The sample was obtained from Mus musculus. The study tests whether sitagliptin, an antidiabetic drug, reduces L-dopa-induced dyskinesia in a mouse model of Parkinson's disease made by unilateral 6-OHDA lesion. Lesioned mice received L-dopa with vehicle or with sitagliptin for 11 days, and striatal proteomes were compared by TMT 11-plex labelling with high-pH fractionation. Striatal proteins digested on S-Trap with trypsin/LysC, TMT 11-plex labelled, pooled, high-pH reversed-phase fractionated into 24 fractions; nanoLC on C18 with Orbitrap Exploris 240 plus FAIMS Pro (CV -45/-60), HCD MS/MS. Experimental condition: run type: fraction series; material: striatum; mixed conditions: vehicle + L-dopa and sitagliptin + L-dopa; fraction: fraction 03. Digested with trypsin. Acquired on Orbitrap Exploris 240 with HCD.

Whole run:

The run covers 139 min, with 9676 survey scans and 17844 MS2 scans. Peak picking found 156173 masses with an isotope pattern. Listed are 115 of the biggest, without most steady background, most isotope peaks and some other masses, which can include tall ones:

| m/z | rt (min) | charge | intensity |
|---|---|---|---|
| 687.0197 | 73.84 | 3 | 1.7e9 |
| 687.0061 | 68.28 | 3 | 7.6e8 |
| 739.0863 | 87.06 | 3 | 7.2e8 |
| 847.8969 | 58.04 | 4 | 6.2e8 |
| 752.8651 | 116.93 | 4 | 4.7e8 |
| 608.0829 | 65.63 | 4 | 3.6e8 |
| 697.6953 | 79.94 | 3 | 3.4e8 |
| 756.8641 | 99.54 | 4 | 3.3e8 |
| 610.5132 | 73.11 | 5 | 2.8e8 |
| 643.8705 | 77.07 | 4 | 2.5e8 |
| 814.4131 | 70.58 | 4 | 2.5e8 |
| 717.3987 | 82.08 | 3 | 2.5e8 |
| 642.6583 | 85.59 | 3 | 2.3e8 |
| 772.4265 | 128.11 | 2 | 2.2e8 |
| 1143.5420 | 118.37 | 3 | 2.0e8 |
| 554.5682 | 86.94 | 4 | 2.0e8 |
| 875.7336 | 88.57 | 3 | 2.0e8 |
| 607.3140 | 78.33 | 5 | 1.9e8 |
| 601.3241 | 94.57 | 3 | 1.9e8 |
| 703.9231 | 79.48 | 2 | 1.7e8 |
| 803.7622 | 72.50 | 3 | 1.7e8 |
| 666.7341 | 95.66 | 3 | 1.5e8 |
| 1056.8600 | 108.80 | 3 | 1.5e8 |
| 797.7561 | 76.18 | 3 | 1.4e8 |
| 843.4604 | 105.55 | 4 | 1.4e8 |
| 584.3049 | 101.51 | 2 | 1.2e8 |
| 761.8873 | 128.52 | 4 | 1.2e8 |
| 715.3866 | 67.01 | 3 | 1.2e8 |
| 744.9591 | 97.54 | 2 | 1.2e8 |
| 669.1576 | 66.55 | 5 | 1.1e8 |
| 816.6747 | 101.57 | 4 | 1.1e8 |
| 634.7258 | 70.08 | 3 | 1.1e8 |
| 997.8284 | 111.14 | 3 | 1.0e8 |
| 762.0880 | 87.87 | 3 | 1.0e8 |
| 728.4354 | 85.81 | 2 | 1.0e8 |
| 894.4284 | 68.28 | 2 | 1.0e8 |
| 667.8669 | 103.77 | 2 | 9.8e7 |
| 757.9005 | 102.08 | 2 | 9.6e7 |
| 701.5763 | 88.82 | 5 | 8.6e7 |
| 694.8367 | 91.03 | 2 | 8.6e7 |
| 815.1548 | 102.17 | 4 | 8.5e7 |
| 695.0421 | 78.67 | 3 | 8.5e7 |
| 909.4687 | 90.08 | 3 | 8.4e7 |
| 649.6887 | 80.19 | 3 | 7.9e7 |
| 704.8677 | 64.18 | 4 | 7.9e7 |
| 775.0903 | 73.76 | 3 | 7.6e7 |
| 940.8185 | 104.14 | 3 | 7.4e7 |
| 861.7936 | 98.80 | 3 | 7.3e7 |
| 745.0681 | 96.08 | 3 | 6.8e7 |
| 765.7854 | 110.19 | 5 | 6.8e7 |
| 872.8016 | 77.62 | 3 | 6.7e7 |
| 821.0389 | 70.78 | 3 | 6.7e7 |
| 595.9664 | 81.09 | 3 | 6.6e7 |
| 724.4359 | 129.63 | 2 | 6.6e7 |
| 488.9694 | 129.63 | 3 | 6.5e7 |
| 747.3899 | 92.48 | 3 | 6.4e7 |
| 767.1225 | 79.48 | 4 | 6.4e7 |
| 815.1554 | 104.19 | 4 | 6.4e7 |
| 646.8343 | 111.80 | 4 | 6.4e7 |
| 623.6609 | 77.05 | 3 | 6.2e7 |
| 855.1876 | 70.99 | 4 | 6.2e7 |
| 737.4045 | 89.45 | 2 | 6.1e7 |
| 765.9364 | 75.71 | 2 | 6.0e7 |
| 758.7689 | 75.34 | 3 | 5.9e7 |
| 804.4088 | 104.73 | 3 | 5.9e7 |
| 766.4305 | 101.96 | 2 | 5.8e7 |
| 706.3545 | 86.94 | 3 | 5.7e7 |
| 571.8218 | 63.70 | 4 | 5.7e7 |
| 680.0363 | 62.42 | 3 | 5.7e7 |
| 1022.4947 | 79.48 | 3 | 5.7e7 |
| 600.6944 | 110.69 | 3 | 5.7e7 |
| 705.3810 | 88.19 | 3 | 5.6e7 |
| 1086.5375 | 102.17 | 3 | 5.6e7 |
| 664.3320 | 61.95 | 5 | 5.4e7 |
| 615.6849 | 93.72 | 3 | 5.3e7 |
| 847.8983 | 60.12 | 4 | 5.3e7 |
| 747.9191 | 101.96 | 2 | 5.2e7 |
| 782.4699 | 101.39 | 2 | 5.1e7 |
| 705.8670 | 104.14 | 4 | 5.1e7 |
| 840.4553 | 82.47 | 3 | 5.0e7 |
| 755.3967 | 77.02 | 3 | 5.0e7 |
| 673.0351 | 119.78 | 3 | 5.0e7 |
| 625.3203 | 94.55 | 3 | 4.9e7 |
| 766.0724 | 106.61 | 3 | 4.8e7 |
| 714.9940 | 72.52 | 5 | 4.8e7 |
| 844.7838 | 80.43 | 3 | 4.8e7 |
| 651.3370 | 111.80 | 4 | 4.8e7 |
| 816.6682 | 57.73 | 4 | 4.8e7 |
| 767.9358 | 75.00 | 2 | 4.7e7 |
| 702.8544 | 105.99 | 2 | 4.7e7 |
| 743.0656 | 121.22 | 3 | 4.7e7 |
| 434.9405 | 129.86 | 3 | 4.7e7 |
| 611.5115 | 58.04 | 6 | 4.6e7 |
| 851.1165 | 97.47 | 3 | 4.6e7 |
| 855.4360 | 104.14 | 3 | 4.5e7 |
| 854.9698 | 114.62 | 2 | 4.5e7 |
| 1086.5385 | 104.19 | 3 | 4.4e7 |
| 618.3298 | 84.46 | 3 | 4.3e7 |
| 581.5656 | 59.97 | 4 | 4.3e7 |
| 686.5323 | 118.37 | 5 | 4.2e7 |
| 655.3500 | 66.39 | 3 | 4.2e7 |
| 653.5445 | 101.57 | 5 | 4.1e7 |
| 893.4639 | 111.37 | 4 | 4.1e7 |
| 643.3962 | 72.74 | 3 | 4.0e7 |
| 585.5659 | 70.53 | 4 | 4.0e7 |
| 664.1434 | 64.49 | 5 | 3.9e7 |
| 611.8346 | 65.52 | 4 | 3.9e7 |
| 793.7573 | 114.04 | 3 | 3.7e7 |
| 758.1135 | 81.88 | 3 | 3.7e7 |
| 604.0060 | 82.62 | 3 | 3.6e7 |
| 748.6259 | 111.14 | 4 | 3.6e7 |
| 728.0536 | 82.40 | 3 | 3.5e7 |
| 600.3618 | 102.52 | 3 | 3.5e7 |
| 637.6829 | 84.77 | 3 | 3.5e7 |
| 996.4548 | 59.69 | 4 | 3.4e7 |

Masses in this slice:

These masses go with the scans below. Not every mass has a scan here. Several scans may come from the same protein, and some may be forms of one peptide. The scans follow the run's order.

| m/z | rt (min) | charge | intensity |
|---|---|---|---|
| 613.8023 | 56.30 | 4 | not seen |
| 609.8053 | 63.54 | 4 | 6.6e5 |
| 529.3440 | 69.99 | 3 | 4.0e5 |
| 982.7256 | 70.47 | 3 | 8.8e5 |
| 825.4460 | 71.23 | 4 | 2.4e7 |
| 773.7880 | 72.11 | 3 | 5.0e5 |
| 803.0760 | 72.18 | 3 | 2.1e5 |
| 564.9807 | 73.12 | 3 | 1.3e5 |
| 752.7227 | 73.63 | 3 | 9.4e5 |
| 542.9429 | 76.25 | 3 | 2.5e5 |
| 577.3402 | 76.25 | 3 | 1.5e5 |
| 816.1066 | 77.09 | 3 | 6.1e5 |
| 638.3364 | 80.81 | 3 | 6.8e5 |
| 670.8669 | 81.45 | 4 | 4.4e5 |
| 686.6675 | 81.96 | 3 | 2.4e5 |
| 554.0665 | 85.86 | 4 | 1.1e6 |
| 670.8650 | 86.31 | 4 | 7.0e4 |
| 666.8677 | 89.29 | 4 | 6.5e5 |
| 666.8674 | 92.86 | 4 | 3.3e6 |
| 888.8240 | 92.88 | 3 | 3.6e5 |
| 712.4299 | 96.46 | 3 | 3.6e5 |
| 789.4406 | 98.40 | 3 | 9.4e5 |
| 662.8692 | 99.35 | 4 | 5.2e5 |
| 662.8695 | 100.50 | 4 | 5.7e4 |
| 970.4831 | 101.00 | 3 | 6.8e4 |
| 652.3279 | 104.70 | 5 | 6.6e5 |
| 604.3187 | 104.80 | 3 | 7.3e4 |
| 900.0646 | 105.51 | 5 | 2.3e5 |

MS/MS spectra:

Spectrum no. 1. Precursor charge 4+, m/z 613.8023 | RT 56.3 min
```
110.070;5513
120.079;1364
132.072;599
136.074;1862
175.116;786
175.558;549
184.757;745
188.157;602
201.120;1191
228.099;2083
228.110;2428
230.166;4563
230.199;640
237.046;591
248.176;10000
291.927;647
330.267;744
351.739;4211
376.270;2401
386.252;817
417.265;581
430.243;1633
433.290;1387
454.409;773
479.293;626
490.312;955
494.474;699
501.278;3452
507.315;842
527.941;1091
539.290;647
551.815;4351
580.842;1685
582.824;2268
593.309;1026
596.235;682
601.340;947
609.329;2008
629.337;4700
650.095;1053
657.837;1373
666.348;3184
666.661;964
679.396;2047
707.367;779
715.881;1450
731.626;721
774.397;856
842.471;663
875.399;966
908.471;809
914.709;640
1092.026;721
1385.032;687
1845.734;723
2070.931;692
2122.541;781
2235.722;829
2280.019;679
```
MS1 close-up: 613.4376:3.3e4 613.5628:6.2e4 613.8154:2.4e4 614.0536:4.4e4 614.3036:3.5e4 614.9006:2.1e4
Proposed sequence: [TMT6plex]-EAAQMDM[Oxidation]VNDGVEDLRGK[TMT6plex]
Certainty: 95%
Source protein: Glutathione S-transferase P 1 (Gstp1, P19157)
Assignments: 230.166 cleaved tag; 351.739 y4++; 376.270 y1; 430.243 b2; 433.290 y2; 501.278 b3; 551.815 y8++; 601.340 a4; 609.329 y9++; 629.337 b4; 657.837 y10-NH3++; 666.348 y10++; 707.367 y11-NH3++; 715.881 y11++; 875.399 b6

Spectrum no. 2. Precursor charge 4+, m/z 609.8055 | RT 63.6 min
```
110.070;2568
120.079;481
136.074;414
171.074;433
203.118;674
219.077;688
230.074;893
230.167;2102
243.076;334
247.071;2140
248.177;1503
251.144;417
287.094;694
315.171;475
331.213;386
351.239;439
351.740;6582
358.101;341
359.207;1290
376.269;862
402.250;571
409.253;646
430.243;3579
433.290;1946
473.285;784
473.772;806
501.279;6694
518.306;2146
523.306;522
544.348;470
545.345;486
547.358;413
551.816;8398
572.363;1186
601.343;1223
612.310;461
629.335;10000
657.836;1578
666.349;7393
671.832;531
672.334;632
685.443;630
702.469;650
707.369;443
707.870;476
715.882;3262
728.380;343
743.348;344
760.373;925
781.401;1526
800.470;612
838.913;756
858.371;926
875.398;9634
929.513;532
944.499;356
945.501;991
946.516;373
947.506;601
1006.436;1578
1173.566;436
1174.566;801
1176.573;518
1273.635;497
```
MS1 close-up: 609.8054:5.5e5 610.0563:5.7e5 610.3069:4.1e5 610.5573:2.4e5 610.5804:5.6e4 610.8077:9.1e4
Relative to scan 1, the neutral mass is about 15.99 Da lighter. The peaks in common include that scan's b4, b6, y1, y2, y4++, y8++, y10++ and y11++.
Proposed sequence: [TMT6plex]-EAAQMDMVNDGVEDLRGK[TMT6plex]
Certainty: 99%
Source protein: Glutathione S-transferase P 1 (Gstp1, P19157)
Assignments: 219.077 internal MD-CO; 230.074 internal ND; 230.167 cleaved tag; 247.071 internal MD; 287.094 internal NDG; 331.213 a1; 351.740 y4++; 359.207 b1; 376.269 y1; 402.250 a2; 409.253 y5++; 430.243 b2; 433.290 y2; 473.285 a3; 473.772 y6++; 501.279 b3; 523.306 y7++; 551.816 y8++; 572.363 y3-NH3; 601.343 a4; 612.310 b4-NH3; 629.335 b4; 657.836 y10-NH3++; 666.349 y10++; 685.443 y4-NH3; 702.469 y4; 707.369 y11-NH3++; 707.870 y11-NH3++ M+1; 715.882 y11++; 743.348 b5-NH3; 760.373 b5; 781.401 y12++; 800.470 y5-NH3; 838.913 y13++; 858.371 b6-NH3; 875.398 b6; 929.513 y6-NH3; 1006.436 b7

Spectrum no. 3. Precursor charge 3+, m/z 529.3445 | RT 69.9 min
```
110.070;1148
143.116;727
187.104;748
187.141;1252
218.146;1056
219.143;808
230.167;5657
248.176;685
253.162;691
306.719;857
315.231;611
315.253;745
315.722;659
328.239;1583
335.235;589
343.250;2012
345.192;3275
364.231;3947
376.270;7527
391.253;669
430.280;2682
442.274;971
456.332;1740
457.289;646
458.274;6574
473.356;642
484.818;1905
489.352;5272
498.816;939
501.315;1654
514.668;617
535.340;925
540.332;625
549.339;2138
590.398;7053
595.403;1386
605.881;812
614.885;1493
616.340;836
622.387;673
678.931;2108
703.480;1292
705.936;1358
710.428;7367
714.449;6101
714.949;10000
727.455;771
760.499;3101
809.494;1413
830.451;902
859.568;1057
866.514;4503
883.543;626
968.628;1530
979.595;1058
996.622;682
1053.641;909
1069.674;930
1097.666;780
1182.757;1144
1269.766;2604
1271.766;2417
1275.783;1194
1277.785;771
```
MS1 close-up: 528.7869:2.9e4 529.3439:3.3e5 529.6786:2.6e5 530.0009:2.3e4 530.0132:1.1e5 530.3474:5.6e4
Proposed sequence: [TMT6plex]-LIRDVGLTLK[TMT6plex]
Certainty: 99%
Source protein: ATP-binding cassette sub-family A member 7 (Abca7, Q91V24)
Assignments: 230.167 cleaved tag; 306.719 b3++; 315.253 a1; 343.250 b1; 364.231 b4++; 376.270 y1; 442.274 b6++; 456.332 b2; 489.352 y2; 498.816 b7++; 540.332 b8-H2O++; 549.339 b8++; 590.398 y3; 595.403 b3-NH3; 605.881 b9++; 622.387 y9++; 703.480 y4; 710.428 b4-NH3; 727.455 b4; 760.499 y5; 809.494 b5-NH3; 859.568 y6; 866.514 b6-NH3; 883.543 b6; 968.628 a7; 979.595 b7-NH3; 996.622 b7; 1069.674 a8; 1097.666 b8

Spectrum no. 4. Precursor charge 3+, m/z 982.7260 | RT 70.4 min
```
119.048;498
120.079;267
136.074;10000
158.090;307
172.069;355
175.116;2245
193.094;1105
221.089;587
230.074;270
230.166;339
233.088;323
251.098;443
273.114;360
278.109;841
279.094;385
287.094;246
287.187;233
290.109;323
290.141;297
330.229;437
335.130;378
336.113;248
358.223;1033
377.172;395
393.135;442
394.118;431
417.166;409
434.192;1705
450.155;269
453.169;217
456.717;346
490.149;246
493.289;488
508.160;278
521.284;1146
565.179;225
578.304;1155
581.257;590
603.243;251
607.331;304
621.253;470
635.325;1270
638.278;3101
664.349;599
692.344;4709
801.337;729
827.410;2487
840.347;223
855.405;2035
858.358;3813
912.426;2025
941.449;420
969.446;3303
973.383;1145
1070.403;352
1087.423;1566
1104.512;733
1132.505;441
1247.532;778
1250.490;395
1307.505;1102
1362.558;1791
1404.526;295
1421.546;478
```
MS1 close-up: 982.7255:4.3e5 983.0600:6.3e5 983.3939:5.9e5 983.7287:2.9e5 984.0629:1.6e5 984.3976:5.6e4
Proposed sequence: [TMT6plex]-GAYGGGYGGYDDYNGYNDGYGFGSDR
Certainty: 99%
Source protein: Heterogeneous nuclear ribonucleoprotein H (Hnrnph1, O35737)
Assignments: 120.079 immonium F; 136.074 immonium Y; 158.090 y1-NH3; 172.069 internal NG; 175.116 y1; 193.094 internal YG-CO; 221.089 internal YG; 230.074 internal ND; 230.166 cleaved tag; 251.098 internal YD-CO; 273.114 y2-NH3; 278.109 internal YN; 279.094 internal YD; 287.094 internal NDG; 287.187 b1; 290.141 y2; 330.229 a2; 335.130 internal YNG; 336.113 internal GYD; 358.223 b2; 377.172 y3; 393.135 internal DYN; 394.118 internal YDD; 417.166 y4-NH3; 434.192 y4; 450.155 internal DYNG; 493.289 a3; 508.160 internal DDYN; 521.284 b3; 578.304 b4; 581.257 y5; 607.331 a5; 621.253 y6-NH3; 635.325 b5; 638.278 y6; 664.349 a6; 692.344 b6; 801.337 y7; 827.410 a7; 840.347 y8-H2O; 855.405 b7; 858.358 y8; 912.426 b8; 941.449 a9; 969.446 b9; 973.383 y9; 1070.403 y10-NH3; 1087.423 y10; 1104.512 a10; 1132.505 b10; 1247.532 b11; 1250.490 y11; 1307.505 y12; 1362.558 b12; 1404.526 y13-NH3; 1421.546 y13

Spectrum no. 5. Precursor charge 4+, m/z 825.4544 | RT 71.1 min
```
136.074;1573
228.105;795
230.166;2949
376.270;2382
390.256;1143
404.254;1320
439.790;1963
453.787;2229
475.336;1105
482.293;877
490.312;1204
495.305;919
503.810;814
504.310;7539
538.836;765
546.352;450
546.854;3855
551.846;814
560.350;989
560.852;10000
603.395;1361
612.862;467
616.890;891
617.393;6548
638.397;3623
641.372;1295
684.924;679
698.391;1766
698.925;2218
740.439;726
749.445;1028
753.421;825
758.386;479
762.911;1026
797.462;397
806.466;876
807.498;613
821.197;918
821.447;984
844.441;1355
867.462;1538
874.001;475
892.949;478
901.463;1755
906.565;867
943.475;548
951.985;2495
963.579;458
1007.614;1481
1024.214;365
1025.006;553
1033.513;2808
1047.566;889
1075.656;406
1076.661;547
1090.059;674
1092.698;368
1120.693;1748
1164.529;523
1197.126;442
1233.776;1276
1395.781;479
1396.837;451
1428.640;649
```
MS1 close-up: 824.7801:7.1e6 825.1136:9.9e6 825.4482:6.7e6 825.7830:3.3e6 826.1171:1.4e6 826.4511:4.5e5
Proposed sequence: [TMT6plex]-GK[TMT6plex]YVTLIYTNYENGK[TMT6plex]NDYVK[TMT6plex]
Certainty: 99%
Source protein: Glutathione S-transferase P 1 (Gstp1, P19157)
Assignments: 136.074 immonium Y; 230.166 cleaved tag; 376.270 y1; 404.254 b3++; 453.787 b4++; 475.336 y2; 495.305 b5-H2O++; 504.310 b5++; 551.846 b6-H2O++; 560.852 b6++; 612.862 y6++; 617.393 b7++; 638.397 y3; 641.372 y7++; 698.391 y8++; 698.925 b8++; 740.439 b9-H2O++; 749.445 b9++; 753.421 y4; 762.911 y9++; 797.462 b10-H2O++; 806.466 b10++; 807.498 b3; 821.197 precursor-NH3++++; 821.447 precursor-NH3++++ M+1; 844.441 y10++; 867.462 y5; 892.949 y11-NH3++; 901.463 y11++; 906.565 b4; 943.475 y12-NH3++; 951.985 y12++; 1007.614 b5; 1025.006 y13-NH3++; 1033.513 y13++; 1090.059 y14++; 1092.698 a6; 1120.693 b6; 1197.126 y16++; 1233.776 b7; 1395.781 y8; 1396.837 b8

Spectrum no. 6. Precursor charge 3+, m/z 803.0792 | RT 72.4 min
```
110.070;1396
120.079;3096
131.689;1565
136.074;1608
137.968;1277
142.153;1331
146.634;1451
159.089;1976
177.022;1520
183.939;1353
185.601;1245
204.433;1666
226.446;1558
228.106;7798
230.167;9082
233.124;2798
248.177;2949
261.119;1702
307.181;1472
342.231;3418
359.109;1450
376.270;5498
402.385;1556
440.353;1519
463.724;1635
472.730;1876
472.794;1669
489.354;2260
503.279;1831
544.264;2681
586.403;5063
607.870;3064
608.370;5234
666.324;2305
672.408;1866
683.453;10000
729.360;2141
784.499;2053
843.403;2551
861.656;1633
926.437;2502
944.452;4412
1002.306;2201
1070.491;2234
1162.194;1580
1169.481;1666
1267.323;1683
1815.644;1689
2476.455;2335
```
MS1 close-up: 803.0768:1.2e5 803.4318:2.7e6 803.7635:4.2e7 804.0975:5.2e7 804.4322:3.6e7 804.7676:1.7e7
Proposed sequence: [TMT6plex]-GNVDNNTPYANSFTPPIK[TMT6plex]
Certainty: 90%
Source protein: EGF-like repeat and discoidin I-like domain-containing protein 3 (Edil3, O35474)
Assignments: 120.079 immonium F; 136.074 immonium Y; 230.167 cleaved tag; 342.231 y4++; 376.270 y1; 489.354 y2; 586.403 y3; 683.453 y4; 729.360 b5; 784.499 y5; 843.403 b6; 926.437 b7-H2O; 944.452 b7

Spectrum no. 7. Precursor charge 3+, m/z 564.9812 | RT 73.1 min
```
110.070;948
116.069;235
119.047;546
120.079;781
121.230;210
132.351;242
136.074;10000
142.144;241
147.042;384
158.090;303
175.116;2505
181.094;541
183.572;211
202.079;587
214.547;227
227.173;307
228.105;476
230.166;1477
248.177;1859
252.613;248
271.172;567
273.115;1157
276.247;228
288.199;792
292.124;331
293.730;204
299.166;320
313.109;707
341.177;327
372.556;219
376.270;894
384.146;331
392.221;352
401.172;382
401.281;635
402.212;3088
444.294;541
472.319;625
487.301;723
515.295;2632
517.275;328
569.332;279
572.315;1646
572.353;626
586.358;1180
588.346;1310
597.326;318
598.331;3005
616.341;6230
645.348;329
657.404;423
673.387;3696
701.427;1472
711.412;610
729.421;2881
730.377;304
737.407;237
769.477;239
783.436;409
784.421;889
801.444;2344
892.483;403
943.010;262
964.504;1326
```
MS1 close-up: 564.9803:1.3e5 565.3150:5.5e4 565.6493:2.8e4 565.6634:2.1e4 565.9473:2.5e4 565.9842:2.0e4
Proposed sequence: [TMT6plex]-GDLTLYQSNAILR
Certainty: 99%
Source protein: Glutathione S-transferase P 1 (Gstp1, P19157) (or a close relative)
Assignments: 136.074 immonium Y; 158.090 y1-NH3; 175.116 y1; 202.079 internal SN; 227.173 internal IL; 230.166 cleaved tag; 271.172 y2-NH3; 273.115 internal SNA; 288.199 y2; 292.124 internal YQ; 299.166 internal NAI; 392.221 y7-H2O++; 401.172 internal QSNA; 401.281 y3; 402.212 b2; 472.319 y4; 487.301 a3; 515.295 b3; 569.332 y5-NH3; 586.358 y5; 588.346 a4; 598.331 b4-H2O; 616.341 b4; 673.387 y6; 701.427 a5; 711.412 b5-H2O; 729.421 b5; 783.436 y7-H2O; 784.421 y7-NH3; 801.444 y7; 892.483 b6; 964.504 y8

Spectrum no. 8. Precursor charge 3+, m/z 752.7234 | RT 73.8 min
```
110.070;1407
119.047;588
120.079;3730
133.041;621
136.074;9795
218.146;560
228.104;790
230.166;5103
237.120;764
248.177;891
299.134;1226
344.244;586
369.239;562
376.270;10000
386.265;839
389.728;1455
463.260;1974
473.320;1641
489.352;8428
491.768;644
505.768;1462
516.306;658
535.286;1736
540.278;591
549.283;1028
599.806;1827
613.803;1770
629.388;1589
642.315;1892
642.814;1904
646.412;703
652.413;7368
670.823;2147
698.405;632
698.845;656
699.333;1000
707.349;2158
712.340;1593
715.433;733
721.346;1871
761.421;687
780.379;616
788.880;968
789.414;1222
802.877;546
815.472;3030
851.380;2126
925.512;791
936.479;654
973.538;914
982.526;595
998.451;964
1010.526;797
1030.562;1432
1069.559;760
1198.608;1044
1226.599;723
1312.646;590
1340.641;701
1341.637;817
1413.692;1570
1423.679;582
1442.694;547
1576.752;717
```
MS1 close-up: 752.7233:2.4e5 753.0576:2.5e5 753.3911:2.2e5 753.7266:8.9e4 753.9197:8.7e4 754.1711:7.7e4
Proposed sequence: [TMT6plex]-RFLC[Carbamidomethyl]FGSEGGTYYIK[TMT6plex]
Certainty: 99%
Source protein: RNA-binding protein Ro60 (RO60, O08848)
Assignments: 120.079 immonium F; 133.041 immonium C(cam); 136.074 immonium Y; 230.166 cleaved tag; 376.270 y1; 386.265 b1; 489.352 y2; 505.768 b6++; 516.306 b2-NH3; 540.278 b7-H2O++; 549.283 b7++; 613.803 b8++; 629.388 b3-NH3; 642.315 b9++; 642.814 b9++ M+1; 646.412 b3; 652.413 y3; 670.823 b10++; 712.340 b11-H2O++; 721.346 b11++; 789.414 b4-NH3; 802.877 b12++; 815.472 y4; 936.479 b5-NH3; 973.538 y6; 1010.526 b6; 1030.562 y7; 1198.608 a8; 1226.599 b8; 1312.646 a10; 1340.641 b10; 1341.637 b10 M+1; 1423.679 b11-H2O

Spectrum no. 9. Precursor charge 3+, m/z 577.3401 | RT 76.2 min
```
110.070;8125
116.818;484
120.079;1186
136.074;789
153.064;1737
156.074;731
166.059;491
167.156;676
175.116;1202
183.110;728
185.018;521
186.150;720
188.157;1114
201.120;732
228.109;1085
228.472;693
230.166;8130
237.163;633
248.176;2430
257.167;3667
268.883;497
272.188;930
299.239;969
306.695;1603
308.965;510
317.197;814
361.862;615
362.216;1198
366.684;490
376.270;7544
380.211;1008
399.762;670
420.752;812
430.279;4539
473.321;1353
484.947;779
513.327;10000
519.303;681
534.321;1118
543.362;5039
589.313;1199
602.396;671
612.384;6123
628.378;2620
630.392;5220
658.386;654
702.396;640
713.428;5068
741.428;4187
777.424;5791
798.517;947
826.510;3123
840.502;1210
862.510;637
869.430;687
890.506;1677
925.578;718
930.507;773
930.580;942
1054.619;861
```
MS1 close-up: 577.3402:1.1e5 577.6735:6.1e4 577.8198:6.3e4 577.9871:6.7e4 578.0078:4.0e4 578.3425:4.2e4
Proposed sequence: [TMT6plex]-SLLSM[Oxidation]LVEVHK[TMT6plex]
Certainty: 99%
Source protein: Carboxypeptidase D (Cpd, O89001)
Assignments: 110.070 immonium H; 183.110 internal LS-H2O; 201.120 internal LS; 230.166 cleaved tag; 257.167 y2++; 317.197 b1; 362.216 y4-H2O++; 376.270 y1; 420.752 y5++; 430.279 b2; 513.327 y2; 543.362 b3; 602.396 a4; 612.384 b4-H2O; 630.392 b4; 713.428 b5-CH4SO; 741.428 y4; 777.424 b5; 826.510 b6-CH4SO; 840.502 y5; 862.510 a6; 890.506 b6; 925.578 b7-CH4SO; 1054.619 b8-CH4SO

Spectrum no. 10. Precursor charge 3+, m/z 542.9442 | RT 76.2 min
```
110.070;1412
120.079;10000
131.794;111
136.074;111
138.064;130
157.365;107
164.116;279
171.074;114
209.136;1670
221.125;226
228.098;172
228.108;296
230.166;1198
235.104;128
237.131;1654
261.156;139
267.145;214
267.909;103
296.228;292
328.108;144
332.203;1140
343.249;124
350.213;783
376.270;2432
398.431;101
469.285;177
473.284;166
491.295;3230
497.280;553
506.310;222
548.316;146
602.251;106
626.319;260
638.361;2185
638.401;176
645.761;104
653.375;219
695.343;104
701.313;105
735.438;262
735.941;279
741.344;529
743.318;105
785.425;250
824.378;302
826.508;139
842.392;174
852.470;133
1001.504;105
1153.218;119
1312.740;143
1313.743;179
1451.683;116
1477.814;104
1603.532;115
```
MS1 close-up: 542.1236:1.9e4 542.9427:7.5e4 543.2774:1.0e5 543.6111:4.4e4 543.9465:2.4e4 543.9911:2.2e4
Proposed sequence: HVLFEDTFFDK[TMT6plex]
Certainty: 99%
Source protein: Synaptic vesicle glycoprotein 2B (Sv2b, Q8BG39)
Assignments: 110.070 immonium H; 120.079 immonium F; 209.136 a2; 230.166 cleaved tag; 237.131 b2; 261.156 internal LF; 332.203 b3-H2O; 350.213 b3; 376.270 y1; 469.285 a4; 473.284 y2-H2O; 491.295 y2; 497.280 b4; 626.319 b5; 638.361 y3; 741.344 b6; 785.425 y4; 824.378 b7-H2O; 842.392 b7; 1001.504 y6

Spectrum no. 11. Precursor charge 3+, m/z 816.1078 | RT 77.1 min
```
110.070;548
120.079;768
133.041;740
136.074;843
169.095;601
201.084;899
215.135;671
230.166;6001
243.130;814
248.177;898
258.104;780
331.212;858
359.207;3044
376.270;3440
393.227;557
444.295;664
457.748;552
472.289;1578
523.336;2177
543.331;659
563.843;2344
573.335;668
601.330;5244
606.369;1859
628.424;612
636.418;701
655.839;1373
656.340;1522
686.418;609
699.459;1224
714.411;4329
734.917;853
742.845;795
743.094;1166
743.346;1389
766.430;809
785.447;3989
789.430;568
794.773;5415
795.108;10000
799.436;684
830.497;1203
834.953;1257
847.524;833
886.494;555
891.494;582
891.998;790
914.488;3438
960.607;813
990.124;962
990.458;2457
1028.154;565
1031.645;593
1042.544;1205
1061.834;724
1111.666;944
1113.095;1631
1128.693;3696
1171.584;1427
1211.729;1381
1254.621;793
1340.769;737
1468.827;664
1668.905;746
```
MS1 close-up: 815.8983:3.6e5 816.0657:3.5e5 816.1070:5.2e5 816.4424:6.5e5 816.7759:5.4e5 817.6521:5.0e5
Proposed sequence: [TMT6plex]-EIEIAEQEM[Oxidation]PALMALRK[TMT6plex]
Certainty: 99%
Source protein: Putative adenosylhomocysteinase 3 (Ahcyl2, Q68FL4)
Assignments: 230.166 cleaved tag; 331.212 a1; 359.207 b1; 376.270 y1; 444.295 a2; 472.289 b2; 573.335 a3; 601.330 b3; 628.424 y3-NH3; 686.418 a4; 699.459 y4-NH3; 714.411 b4; 785.447 b5; 794.773 precursor-CH4SO+++; 795.108 precursor-CH4SO+++ M+1; 830.497 y5-NH3; 847.524 y5; 886.494 a6; 914.488 b6; 960.607 y6; 1031.645 y7; 1042.544 b7; 1111.666 y8-NH3; 1128.693 y8; 1171.584 b8; 1211.729 y9-CH4SO; 1254.621 b9-CH4SO; 1340.769 y10-CH4SO; 1468.827 y11-CH4SO; 1668.905 y13-CH4SO

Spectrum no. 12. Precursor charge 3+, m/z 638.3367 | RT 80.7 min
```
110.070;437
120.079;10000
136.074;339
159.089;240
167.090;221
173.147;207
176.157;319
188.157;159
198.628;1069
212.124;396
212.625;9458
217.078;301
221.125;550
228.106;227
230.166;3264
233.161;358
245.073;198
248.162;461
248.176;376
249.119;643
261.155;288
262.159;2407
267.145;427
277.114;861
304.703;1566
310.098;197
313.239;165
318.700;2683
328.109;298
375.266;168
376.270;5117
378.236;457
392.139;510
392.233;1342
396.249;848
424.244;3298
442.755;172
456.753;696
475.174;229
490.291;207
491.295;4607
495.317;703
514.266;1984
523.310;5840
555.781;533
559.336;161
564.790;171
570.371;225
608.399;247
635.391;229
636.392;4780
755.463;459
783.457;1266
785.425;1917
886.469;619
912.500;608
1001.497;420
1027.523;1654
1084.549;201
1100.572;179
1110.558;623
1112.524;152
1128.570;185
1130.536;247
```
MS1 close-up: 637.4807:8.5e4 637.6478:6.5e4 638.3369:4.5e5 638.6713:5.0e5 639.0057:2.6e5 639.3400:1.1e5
Against scan 10, this peptide measures about 286.18 Da heavier. Shared peaks include scan 10's y1, y2, y4 and y6. Moved by the same mass: scan 10's b2 to 523.310, b3 to 636.392, b4 to 783.457, b5 to 912.500, b6 to 1027.523.
Proposed sequence: [TMT6plex]-H[Carbamidomethyl]VLFEDTFFDK[TMT6plex]
Certainty: 90%
Source protein: Synaptic vesicle glycoprotein 2B (Sv2b, Q8BG39)
Assignments: 110.070 immonium H; 120.079 immonium F; 212.625 b1++; 217.078 internal DT; 221.125 internal TF-CO; 230.166 cleaved tag; 233.161 internal LF-CO; 245.073 internal ED; 249.119 internal TF; 261.155 internal LF; 262.159 b2++; 277.114 internal FE; 318.700 b3++; 376.270 y1; 392.139 internal FED; 392.233 b4++; 396.249 a1; 424.244 b1; 456.753 b5++; 491.295 y2; 495.317 a2; 514.266 b6++; 523.310 b2; 555.781 b7-H2O++; 564.790 b7++; 608.399 a3; 636.392 b3; 755.463 a4; 783.457 b4; 785.425 y4; 886.469 y5; 912.500 b5; 1001.497 y6; 1027.523 b6; 1100.572 a7; 1110.558 b7-H2O; 1112.524 y7-H2O; 1128.570 b7; 1130.536 y7

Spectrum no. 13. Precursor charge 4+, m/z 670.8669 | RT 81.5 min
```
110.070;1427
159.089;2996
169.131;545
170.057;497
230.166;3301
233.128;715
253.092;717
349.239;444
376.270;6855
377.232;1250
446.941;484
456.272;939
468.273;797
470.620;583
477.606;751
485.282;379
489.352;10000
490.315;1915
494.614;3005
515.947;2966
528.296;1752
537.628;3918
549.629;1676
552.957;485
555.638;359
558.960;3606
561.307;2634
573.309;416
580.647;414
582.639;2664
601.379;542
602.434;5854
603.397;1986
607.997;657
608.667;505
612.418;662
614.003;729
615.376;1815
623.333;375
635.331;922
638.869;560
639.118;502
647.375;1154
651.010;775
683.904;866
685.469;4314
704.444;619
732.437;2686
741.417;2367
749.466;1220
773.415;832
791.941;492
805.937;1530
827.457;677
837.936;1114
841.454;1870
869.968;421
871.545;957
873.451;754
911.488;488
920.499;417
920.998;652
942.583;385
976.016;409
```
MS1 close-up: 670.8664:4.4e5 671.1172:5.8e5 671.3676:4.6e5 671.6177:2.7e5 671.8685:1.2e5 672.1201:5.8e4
Proposed sequence: [TMT6plex]-FLLEM[Oxidation]GK[TMT6plex]HDEAWM[Oxidation]ILK[TMT6plex]
Certainty: 99%
Source protein: Synaptic vesicle glycoprotein 2B (Sv2b, Q8BG39)
Assignments: 110.070 immonium H; 159.089 immonium W; 230.166 cleaved tag; 349.239 a1; 376.270 y1; 377.232 b1; 468.273 y5++; 477.606 b8+++; 489.352 y2; 490.315 b2; 515.947 b9+++; 558.960 b10+++; 582.639 b11+++; 602.434 y3; 603.397 b3; 647.375 b7++; 685.469 y4-CH4SO; 704.444 a4; 732.437 b4; 749.466 y4; 773.415 b9++; 837.936 b10++; 871.545 y5-CH4SO; 873.451 b11++; 942.583 y6-CH4SO

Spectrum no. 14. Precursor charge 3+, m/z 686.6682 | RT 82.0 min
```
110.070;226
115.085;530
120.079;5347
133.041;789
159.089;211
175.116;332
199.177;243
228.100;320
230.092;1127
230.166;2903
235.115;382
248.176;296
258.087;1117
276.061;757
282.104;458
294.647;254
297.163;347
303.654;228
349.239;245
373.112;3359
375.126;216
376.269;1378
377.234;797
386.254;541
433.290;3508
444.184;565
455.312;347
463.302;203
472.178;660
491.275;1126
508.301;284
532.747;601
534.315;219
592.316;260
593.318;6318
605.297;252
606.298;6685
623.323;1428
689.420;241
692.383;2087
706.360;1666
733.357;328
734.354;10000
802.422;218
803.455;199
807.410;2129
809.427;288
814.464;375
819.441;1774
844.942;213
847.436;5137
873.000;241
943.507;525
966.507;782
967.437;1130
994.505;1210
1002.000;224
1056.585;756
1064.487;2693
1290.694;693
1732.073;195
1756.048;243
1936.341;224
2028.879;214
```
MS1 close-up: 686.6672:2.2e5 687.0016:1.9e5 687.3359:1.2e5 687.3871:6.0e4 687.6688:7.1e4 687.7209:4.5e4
Proposed sequence: [TMT6plex]-FNDQLFPC[Carbamidomethyl]DVC[Carbamidomethyl]GK[TMT6plex]
Certainty: 99%
Source protein: Zinc finger protein 827 (Znf827, Q505G8)
Assignments: 120.079 immonium F; 133.041 immonium C(cam); 230.092 internal PC[Carbamidomethyl]-CO; 230.166 cleaved tag; 258.087 internal PC[Carbamidomethyl]; 276.061 internal C[Carbamidomethyl]D; 297.163 y3++; 349.239 a1; 373.112 internal PC[Carbamidomethyl]D; 375.126 internal C[Carbamidomethyl]DV; 376.269 y1; 377.234 b1; 433.290 y2; 472.178 internal PC[Carbamidomethyl]DV; 491.275 b2; 532.747 y7++; 593.318 y3; 606.298 b3; 692.383 y4; 706.360 a4; 734.354 b4; 807.410 y5; 819.441 a5; 847.436 b5; 966.507 a6; 967.437 y6; 994.505 b6; 1064.487 y7

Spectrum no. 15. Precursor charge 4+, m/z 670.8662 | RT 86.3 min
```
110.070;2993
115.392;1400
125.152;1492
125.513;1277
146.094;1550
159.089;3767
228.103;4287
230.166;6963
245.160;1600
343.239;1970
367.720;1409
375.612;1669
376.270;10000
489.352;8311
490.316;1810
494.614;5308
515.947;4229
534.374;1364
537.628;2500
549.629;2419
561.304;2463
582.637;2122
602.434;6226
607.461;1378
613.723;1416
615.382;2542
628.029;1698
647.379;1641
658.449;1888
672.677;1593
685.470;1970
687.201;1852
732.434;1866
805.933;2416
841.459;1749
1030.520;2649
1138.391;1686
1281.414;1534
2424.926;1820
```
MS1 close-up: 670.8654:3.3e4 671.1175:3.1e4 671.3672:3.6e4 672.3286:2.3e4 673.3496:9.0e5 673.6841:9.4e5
Same precursor as scan 13, but 5 min later. Recurring here: that scan's b2, b4, b7++, b9+++, b11+++, y1, y2 and y3.
Proposed sequence: [TMT6plex]-FLLEM[Oxidation]GK[TMT6plex]HDEAWM[Oxidation]ILK[TMT6plex]
Certainty: 90%
Source protein: Synaptic vesicle glycoprotein 2B (Sv2b, Q8BG39)
Assignments: 110.070 immonium H; 159.089 immonium W; 230.166 cleaved tag; 376.270 y1; 489.352 y2; 490.316 b2; 515.947 b9+++; 582.637 b11+++; 602.434 y3; 647.379 b7++; 685.470 y4-CH4SO; 732.434 b4; 1030.520 y13-H2O++

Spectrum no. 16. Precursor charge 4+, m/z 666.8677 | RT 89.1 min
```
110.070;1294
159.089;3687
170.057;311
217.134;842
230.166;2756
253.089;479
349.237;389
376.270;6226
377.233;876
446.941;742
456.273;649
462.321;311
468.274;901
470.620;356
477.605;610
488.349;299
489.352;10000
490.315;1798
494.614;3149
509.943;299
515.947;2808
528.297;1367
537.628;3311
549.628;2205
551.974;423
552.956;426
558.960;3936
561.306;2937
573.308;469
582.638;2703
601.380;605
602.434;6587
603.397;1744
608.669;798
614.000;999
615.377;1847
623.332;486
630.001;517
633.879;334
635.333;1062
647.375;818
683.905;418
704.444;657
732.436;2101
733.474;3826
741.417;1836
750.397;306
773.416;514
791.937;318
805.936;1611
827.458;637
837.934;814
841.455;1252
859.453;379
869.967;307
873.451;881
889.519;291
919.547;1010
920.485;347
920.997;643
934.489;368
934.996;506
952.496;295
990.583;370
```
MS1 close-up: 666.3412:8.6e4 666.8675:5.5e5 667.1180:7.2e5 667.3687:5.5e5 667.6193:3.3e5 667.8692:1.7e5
Relative to scan 15, this peptide measures about 15.99 Da lighter. Shared peaks include that scan's b2, b4, b7++, b9+++, b11+++, y1, y2 and y3.
Proposed sequence: [TMT6plex]-FLLEM[Oxidation]GK[TMT6plex]HDEAWMILK[TMT6plex]
Certainty: 99%
Source protein: Synaptic vesicle glycoprotein 2B (Sv2b, Q8BG39)
Assignments: 110.070 immonium H; 159.089 immonium W; 230.166 cleaved tag; 253.089 internal HD; 349.237 a1; 376.270 y1; 377.233 b1; 462.321 a2; 477.605 b8+++; 489.352 y2; 490.315 b2; 515.947 b9+++; 558.960 b10+++; 582.638 b11+++; 602.434 y3; 603.397 b3; 647.375 b7++; 704.444 a4; 732.436 b4; 733.474 y4; 773.416 b9++; 837.934 b10++; 873.451 b11++; 919.547 y5; 990.583 y6

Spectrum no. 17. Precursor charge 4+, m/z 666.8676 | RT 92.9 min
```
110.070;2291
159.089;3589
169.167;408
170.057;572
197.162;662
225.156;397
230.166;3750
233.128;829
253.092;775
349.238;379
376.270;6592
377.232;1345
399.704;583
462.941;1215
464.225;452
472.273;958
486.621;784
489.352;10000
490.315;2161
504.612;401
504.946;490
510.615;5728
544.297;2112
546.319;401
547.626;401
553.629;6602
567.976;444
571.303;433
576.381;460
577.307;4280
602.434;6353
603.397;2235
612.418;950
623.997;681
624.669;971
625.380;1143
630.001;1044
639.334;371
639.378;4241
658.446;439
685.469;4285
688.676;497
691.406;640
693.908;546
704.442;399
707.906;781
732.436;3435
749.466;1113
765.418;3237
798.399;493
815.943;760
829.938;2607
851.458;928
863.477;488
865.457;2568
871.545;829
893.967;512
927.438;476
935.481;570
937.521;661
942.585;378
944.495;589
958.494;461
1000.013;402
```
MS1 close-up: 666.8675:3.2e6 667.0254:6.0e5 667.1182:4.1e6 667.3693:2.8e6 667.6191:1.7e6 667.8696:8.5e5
Same precursor as scan 16, but 4 min later. A modification may sit on another residue here, which would move the fragments between the two sites. Shared peaks include scan 16's b1, b2, b3, b4, y1, y2 and y3.
Proposed sequence: [TMT6plex]-FLLEMGK[TMT6plex]HDEAWM[Oxidation]ILK[TMT6plex]
Certainty: 99%
Source protein: Synaptic vesicle glycoprotein 2B (Sv2b, Q8BG39)
Assignments: 110.070 immonium H; 159.089 immonium W; 230.166 cleaved tag; 349.238 a1; 376.270 y1; 377.232 b1; 472.273 b8+++; 489.352 y2; 490.315 b2; 510.615 b9+++; 546.319 internal MGK[TMT6plex]; 553.629 b10+++; 577.307 b11+++; 602.434 y3; 603.397 b3; 639.334 b12+++; 639.378 b7++; 685.469 y4-CH4SO; 704.442 a4; 707.906 b8++; 732.436 b4; 749.466 y4; 765.418 b9++; 829.938 b10++; 863.477 b5; 865.457 b11++; 871.545 y5-CH4SO; 942.585 y6-CH4SO; 958.494 b12++

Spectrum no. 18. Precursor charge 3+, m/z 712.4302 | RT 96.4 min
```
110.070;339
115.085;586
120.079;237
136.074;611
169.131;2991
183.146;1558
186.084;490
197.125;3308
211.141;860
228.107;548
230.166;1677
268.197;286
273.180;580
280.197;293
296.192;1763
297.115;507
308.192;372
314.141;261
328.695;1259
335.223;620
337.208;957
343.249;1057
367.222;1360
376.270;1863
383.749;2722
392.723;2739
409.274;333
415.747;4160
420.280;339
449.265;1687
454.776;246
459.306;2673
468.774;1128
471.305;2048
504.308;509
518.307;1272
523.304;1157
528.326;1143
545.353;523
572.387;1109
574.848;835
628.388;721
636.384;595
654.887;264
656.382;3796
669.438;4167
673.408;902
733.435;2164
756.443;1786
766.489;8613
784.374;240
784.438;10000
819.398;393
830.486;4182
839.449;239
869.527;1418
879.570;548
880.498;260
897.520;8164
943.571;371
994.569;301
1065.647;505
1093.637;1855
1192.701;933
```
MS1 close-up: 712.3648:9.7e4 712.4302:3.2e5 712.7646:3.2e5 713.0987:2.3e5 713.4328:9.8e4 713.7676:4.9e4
Proposed sequence: [TMT6plex]-LQGQQLPVVLPPIM[Oxidation]K[TMT6plex]
Certainty: 99%
Source protein: Intersectin-2 (Itsn2, Q9Z0R6)
Assignments: 169.131 internal PV-CO; 183.146 internal LP-CO; 186.084 internal QG; 197.125 internal PV; 211.141 internal LP; 230.166 cleaved tag; 296.192 internal PVV; 308.192 internal LPP; 314.141 internal QGQ; 335.223 y4-CH4SO++; 343.249 b1; 367.222 y4++; 376.270 y1; 383.749 y5-CH4SO++; 409.274 internal LPVV; 415.747 y5++; 459.306 y2-CH4SO; 471.305 b2; 523.304 y2; 528.326 b3; 572.387 y3-CH4SO; 628.388 a4; 636.384 y3; 656.382 b4; 669.438 y4-CH4SO; 733.435 y4; 756.443 a5; 766.489 y5-CH4SO; 784.438 b5; 830.486 y5; 869.527 a6; 879.570 y6-CH4SO; 880.498 b6-NH3; 897.520 b6; 943.571 y6; 994.569 b7; 1065.647 a8; 1093.637 b8; 1192.701 b9

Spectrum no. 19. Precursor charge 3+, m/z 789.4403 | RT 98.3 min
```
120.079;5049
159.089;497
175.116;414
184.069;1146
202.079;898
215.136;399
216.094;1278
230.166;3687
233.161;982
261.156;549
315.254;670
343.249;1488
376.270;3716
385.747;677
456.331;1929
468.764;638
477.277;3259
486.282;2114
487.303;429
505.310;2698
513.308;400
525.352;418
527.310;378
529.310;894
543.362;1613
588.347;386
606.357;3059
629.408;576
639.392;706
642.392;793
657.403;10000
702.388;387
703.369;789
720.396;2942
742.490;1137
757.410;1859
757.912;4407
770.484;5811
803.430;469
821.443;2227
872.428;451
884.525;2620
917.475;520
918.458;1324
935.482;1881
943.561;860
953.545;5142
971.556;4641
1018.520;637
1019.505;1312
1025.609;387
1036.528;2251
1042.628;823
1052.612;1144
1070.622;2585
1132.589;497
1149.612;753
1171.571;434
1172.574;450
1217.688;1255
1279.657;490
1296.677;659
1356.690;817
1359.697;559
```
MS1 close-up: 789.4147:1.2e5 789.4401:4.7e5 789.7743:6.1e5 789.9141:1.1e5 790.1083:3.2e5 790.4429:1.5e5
Proposed sequence: [TMT6plex]-LLSNINSVFLTNTNTEK[TMT6plex]
Certainty: 99%
Source protein: Adhesion G protein-coupled receptor E5 (Adgre5, Q9Z0M6)
Assignments: 120.079 immonium F; 184.069 internal SN-H2O; 202.079 internal SN; 215.136 internal LT; 216.094 internal TN; 230.166 cleaved tag; 233.161 internal FL-CO; 261.156 internal FL; 315.254 a1; 343.249 b1; 376.270 y1; 456.331 b2; 487.303 y2-H2O; 505.310 y2; 525.352 b3-H2O; 543.362 b3; 588.347 y3-H2O; 606.357 y3; 629.408 a4; 639.392 b4-H2O; 657.403 b4; 702.388 y4-H2O; 703.369 y4-NH3; 720.396 y4; 742.490 a5; 770.484 b5; 803.430 y5-H2O; 821.443 y5; 884.525 b6; 917.475 y6-H2O; 918.458 y6-NH3; 935.482 y6; 943.561 a7; 953.545 b7-H2O; 971.556 b7; 1018.520 y7-H2O; 1019.505 y7-NH3; 1036.528 y7; 1042.628 a8; 1052.612 b8-H2O; 1070.622 b8; 1132.589 y8-NH3; 1149.612 y8; 1217.688 b9; 1279.657 y9-NH3; 1296.677 y9

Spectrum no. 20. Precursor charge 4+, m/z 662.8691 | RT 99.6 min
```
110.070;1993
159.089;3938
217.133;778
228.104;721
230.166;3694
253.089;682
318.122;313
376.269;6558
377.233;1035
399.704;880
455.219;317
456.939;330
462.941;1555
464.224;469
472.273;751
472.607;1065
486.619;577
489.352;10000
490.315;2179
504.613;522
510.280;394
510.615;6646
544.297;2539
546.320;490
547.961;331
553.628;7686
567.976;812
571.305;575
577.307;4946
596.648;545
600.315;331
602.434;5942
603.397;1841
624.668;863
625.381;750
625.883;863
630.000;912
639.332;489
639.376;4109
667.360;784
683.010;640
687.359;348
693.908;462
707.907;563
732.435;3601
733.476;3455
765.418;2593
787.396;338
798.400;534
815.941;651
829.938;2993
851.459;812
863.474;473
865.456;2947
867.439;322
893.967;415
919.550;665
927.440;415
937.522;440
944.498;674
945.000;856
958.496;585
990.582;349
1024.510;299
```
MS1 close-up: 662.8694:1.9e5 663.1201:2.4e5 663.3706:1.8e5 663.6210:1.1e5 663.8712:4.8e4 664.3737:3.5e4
Against scan 17, this peptide measures about 15.99 Da lighter. Shared peaks include that scan's b10+++, b11++, b11+++, b12++, b12+++, y1, y2 and y3. Moved by the same mass: that scan's y4 to 733.476.
Proposed sequence: [TMT6plex]-FLLEMGK[TMT6plex]HDEAWMILK[TMT6plex]
Certainty: 99%
Source protein: Synaptic vesicle glycoprotein 2B (Sv2b, Q8BG39)
Assignments: 110.070 immonium H; 159.089 immonium W; 230.166 cleaved tag; 253.089 internal HD; 318.122 internal WM; 376.269 y1; 377.233 b1; 472.273 b8+++; 472.607 b8+++ M+1; 489.352 y2; 490.315 b2; 510.615 b9+++; 546.320 internal MGK[TMT6plex]; 553.628 b10+++; 577.307 b11+++; 602.434 y3; 603.397 b3; 639.332 b12+++; 639.376 b7++; 667.360 internal GK[TMT6plex]HD; 683.010 b13+++; 707.907 b8++; 732.435 b4; 733.476 y4; 765.418 b9++; 829.938 b10++; 863.474 b5; 865.456 b11++; 919.550 y5; 958.496 b12++; 990.582 y6

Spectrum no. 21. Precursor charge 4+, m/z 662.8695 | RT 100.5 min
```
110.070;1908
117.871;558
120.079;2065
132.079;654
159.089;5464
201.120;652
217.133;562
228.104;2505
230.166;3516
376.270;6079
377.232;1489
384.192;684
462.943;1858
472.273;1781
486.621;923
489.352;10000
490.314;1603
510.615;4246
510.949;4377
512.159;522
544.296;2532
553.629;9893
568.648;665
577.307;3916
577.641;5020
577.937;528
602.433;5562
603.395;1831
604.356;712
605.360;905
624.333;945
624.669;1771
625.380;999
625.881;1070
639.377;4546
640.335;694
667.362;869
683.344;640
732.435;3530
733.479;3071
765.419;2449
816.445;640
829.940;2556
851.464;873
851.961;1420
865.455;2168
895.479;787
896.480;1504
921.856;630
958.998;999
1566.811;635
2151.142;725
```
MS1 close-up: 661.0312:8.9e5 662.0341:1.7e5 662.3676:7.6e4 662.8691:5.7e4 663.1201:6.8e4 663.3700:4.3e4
The same precursor as scan 20. The peaks in common include that scan's b10++, b10+++, b11++, b11+++, y1, y2, y3 and y4.
Proposed sequence: [TMT6plex]-FLLEMGK[TMT6plex]HDEAWMILK[TMT6plex]
Certainty: 99%
Source protein: Synaptic vesicle glycoprotein 2B (Sv2b, Q8BG39)
Assignments: 110.070 immonium H; 120.079 immonium F; 159.089 immonium W; 230.166 cleaved tag; 376.270 y1; 377.232 b1; 472.273 b8+++; 489.352 y2; 490.314 b2; 510.615 b9+++; 510.949 b9+++ M+1; 553.629 b10+++; 577.307 b11+++; 577.641 b11+++ M+1; 602.433 y3; 603.395 b3; 639.377 b7++; 667.362 internal GK[TMT6plex]HD; 732.435 b4; 733.479 y4; 765.419 b9++; 829.940 b10++; 865.455 b11++

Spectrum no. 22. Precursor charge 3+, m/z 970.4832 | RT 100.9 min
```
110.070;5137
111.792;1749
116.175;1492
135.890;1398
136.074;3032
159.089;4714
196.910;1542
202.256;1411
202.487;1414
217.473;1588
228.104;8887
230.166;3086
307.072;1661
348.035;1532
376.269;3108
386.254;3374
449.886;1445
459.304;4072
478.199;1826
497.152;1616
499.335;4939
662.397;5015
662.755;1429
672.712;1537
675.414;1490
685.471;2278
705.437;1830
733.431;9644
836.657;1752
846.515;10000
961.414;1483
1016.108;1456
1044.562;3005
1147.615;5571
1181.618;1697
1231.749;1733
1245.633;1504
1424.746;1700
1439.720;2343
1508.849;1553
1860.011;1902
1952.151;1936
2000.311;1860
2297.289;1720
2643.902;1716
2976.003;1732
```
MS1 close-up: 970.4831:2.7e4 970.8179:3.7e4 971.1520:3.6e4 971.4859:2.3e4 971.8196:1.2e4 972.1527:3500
Proposed sequence: [TMT6plex]-GVIYALWDYEPQHDDELLM[Oxidation]K[TMT6plex]
Certainty: 90%
Source protein: Apoptosis-stimulating of p53 protein 2 (Tp53bp2, Q8CG79)
Assignments: 110.070 immonium H; 136.074 immonium Y; 159.089 immonium W; 230.166 cleaved tag; 376.269 y1; 386.254 b2; 459.304 y2-CH4SO; 478.199 internal PQHD; 497.152 internal HDDE; 499.335 b3; 662.397 b4; 685.471 y4-CH4SO; 705.437 a5; 733.431 b5; 846.515 b6; 1044.562 y7-CH4SO; 1147.615 b8; 1181.618 y8-CH4SO; 1439.720 b10

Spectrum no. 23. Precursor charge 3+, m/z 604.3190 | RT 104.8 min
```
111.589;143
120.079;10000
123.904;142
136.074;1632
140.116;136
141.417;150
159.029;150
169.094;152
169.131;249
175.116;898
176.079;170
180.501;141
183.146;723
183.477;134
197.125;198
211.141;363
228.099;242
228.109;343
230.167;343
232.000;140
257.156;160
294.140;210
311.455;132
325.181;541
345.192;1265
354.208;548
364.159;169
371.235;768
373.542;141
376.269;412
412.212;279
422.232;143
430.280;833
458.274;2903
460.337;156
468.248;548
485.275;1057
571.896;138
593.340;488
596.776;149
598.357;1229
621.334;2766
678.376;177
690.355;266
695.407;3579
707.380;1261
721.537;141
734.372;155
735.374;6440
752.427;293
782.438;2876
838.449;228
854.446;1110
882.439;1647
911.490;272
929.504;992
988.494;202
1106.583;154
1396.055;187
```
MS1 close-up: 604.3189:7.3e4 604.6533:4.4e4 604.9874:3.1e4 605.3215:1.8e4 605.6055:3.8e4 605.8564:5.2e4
Proposed sequence: [TMT6plex]-DIYNFFSPLNPVR
Certainty: 99%
Source protein: Heterogeneous nuclear ribonucleoprotein H (Hnrnph1, O35737) (or a close relative)
Assignments: 120.079 immonium F; 136.074 immonium Y; 169.131 internal PV-CO; 175.116 y1; 183.146 internal PL-CO; 197.125 internal PV; 211.141 internal PL; 230.167 cleaved tag; 257.156 y2-NH3; 325.181 internal PLN; 345.192 b1; 354.208 y3-NH3; 371.235 y3; 412.212 internal SPLN; 422.232 internal PLNP; 430.280 a2; 458.274 b2; 468.248 y4-NH3; 485.275 y4; 593.340 a3; 598.357 y5; 621.334 b3; 678.376 y6-NH3; 695.407 y6; 707.380 a4; 735.374 b4; 782.438 y7; 854.446 a5; 882.439 b5; 911.490 y8-H2O; 929.504 y8

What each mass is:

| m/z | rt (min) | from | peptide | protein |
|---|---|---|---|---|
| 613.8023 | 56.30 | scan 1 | [TMT6plex]-EAAQMDM[Oxidation]VNDGVEDLRGK[TMT6plex] | Gstp1 |
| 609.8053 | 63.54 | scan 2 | [TMT6plex]-EAAQMDMVNDGVEDLRGK[TMT6plex] | Gstp1 |
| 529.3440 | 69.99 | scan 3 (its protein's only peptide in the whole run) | [TMT6plex]-LIRDVGLTLK[TMT6plex] | Abca7 (rests on one peptide) |
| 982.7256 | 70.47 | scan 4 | [TMT6plex]-GAYGGGYGGYDDYNGYNDGYGFGSDR | Hnrnph1 |
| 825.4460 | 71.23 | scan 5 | [TMT6plex]-GK[TMT6plex]YVTLIYTNYENGK[TMT6plex]NDYVK[TMT6plex] | Gstp1 |
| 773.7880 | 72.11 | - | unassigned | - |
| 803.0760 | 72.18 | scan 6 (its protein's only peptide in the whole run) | [TMT6plex]-GNVDNNTPYANSFTPPIK[TMT6plex] | Edil3 (rests on one peptide) |
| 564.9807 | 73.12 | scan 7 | [TMT6plex]-GDLTLYQSNAILR | Gstp1 (or a close relative) |
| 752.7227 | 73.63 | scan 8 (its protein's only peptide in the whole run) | [TMT6plex]-RFLC[Carbamidomethyl]FGSEGGTYYIK[TMT6plex] | RO60 (rests on one peptide) |
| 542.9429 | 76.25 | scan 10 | HVLFEDTFFDK[TMT6plex] | Sv2b |
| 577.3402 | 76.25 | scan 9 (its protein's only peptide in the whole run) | [TMT6plex]-SLLSM[Oxidation]LVEVHK[TMT6plex] | Cpd (rests on one peptide) |
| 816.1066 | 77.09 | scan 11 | [TMT6plex]-EIEIAEQEM[Oxidation]PALMALRK[TMT6plex] | Ahcyl2 |
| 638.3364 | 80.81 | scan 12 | [TMT6plex]-H[Carbamidomethyl]VLFEDTFFDK[TMT6plex] | Sv2b |
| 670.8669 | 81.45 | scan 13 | [TMT6plex]-FLLEM[Oxidation]GK[TMT6plex]HDEAWM[Oxidation]ILK[TMT6plex] | Sv2b |
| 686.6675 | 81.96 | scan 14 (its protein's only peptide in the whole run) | [TMT6plex]-FNDQLFPC[Carbamidomethyl]DVC[Carbamidomethyl]GK[TMT6plex] | Znf827 (rests on one peptide) |
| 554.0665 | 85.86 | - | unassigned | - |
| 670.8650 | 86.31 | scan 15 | [TMT6plex]-FLLEM[Oxidation]GK[TMT6plex]HDEAWM[Oxidation]ILK[TMT6plex] | Sv2b |
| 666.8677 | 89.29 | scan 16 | [TMT6plex]-FLLEM[Oxidation]GK[TMT6plex]HDEAWMILK[TMT6plex] | Sv2b |
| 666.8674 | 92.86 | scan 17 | [TMT6plex]-FLLEMGK[TMT6plex]HDEAWM[Oxidation]ILK[TMT6plex] | Sv2b |
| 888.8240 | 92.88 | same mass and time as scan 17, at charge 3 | [TMT6plex]-FLLEMGK[TMT6plex]HDEAWM[Oxidation]ILK[TMT6plex] | Sv2b |
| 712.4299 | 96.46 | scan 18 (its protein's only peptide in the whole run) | [TMT6plex]-LQGQQLPVVLPPIM[Oxidation]K[TMT6plex] | Itsn2 (rests on one peptide) |
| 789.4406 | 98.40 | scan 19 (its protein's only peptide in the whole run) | [TMT6plex]-LLSNINSVFLTNTNTEK[TMT6plex] | Adgre5 (rests on one peptide) |
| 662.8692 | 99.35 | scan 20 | [TMT6plex]-FLLEMGK[TMT6plex]HDEAWMILK[TMT6plex] | Sv2b |
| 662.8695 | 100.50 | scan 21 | [TMT6plex]-FLLEMGK[TMT6plex]HDEAWMILK[TMT6plex] | Sv2b |
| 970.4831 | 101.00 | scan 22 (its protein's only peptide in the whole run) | [TMT6plex]-GVIYALWDYEPQHDDELLM[Oxidation]K[TMT6plex] | Tp53bp2 (rests on one peptide) |
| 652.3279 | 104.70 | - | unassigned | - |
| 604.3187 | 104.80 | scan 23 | [TMT6plex]-DIYNFFSPLNPVR | Hnrnph1 (or a close relative) |
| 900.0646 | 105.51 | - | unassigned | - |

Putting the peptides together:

- Scans 1, 2, 5 and 7: 3 peptides of Glutathione S-transferase P 1 (Gstp1, P19157). These scans cover residues 59-71 and 86-121 of its 210 residues. 1 of the peptides could also come from a close relative.
- Scans 4 and 23: 2 peptides of Heterogeneous nuclear ribonucleoprotein H (Hnrnph1, O35737). These scans cover residues 234-259 and 304-316 of its 449 residues. 1 of the peptides could also come from a close relative.
- Scans 10, 12, 13, 15, 16, 17, 20 and 21: 2 peptides of Synaptic vesicle glycoprotein 2B (Sv2b, Q8BG39). These scans cover residues 303-318 and 466-476 of its 683 residues.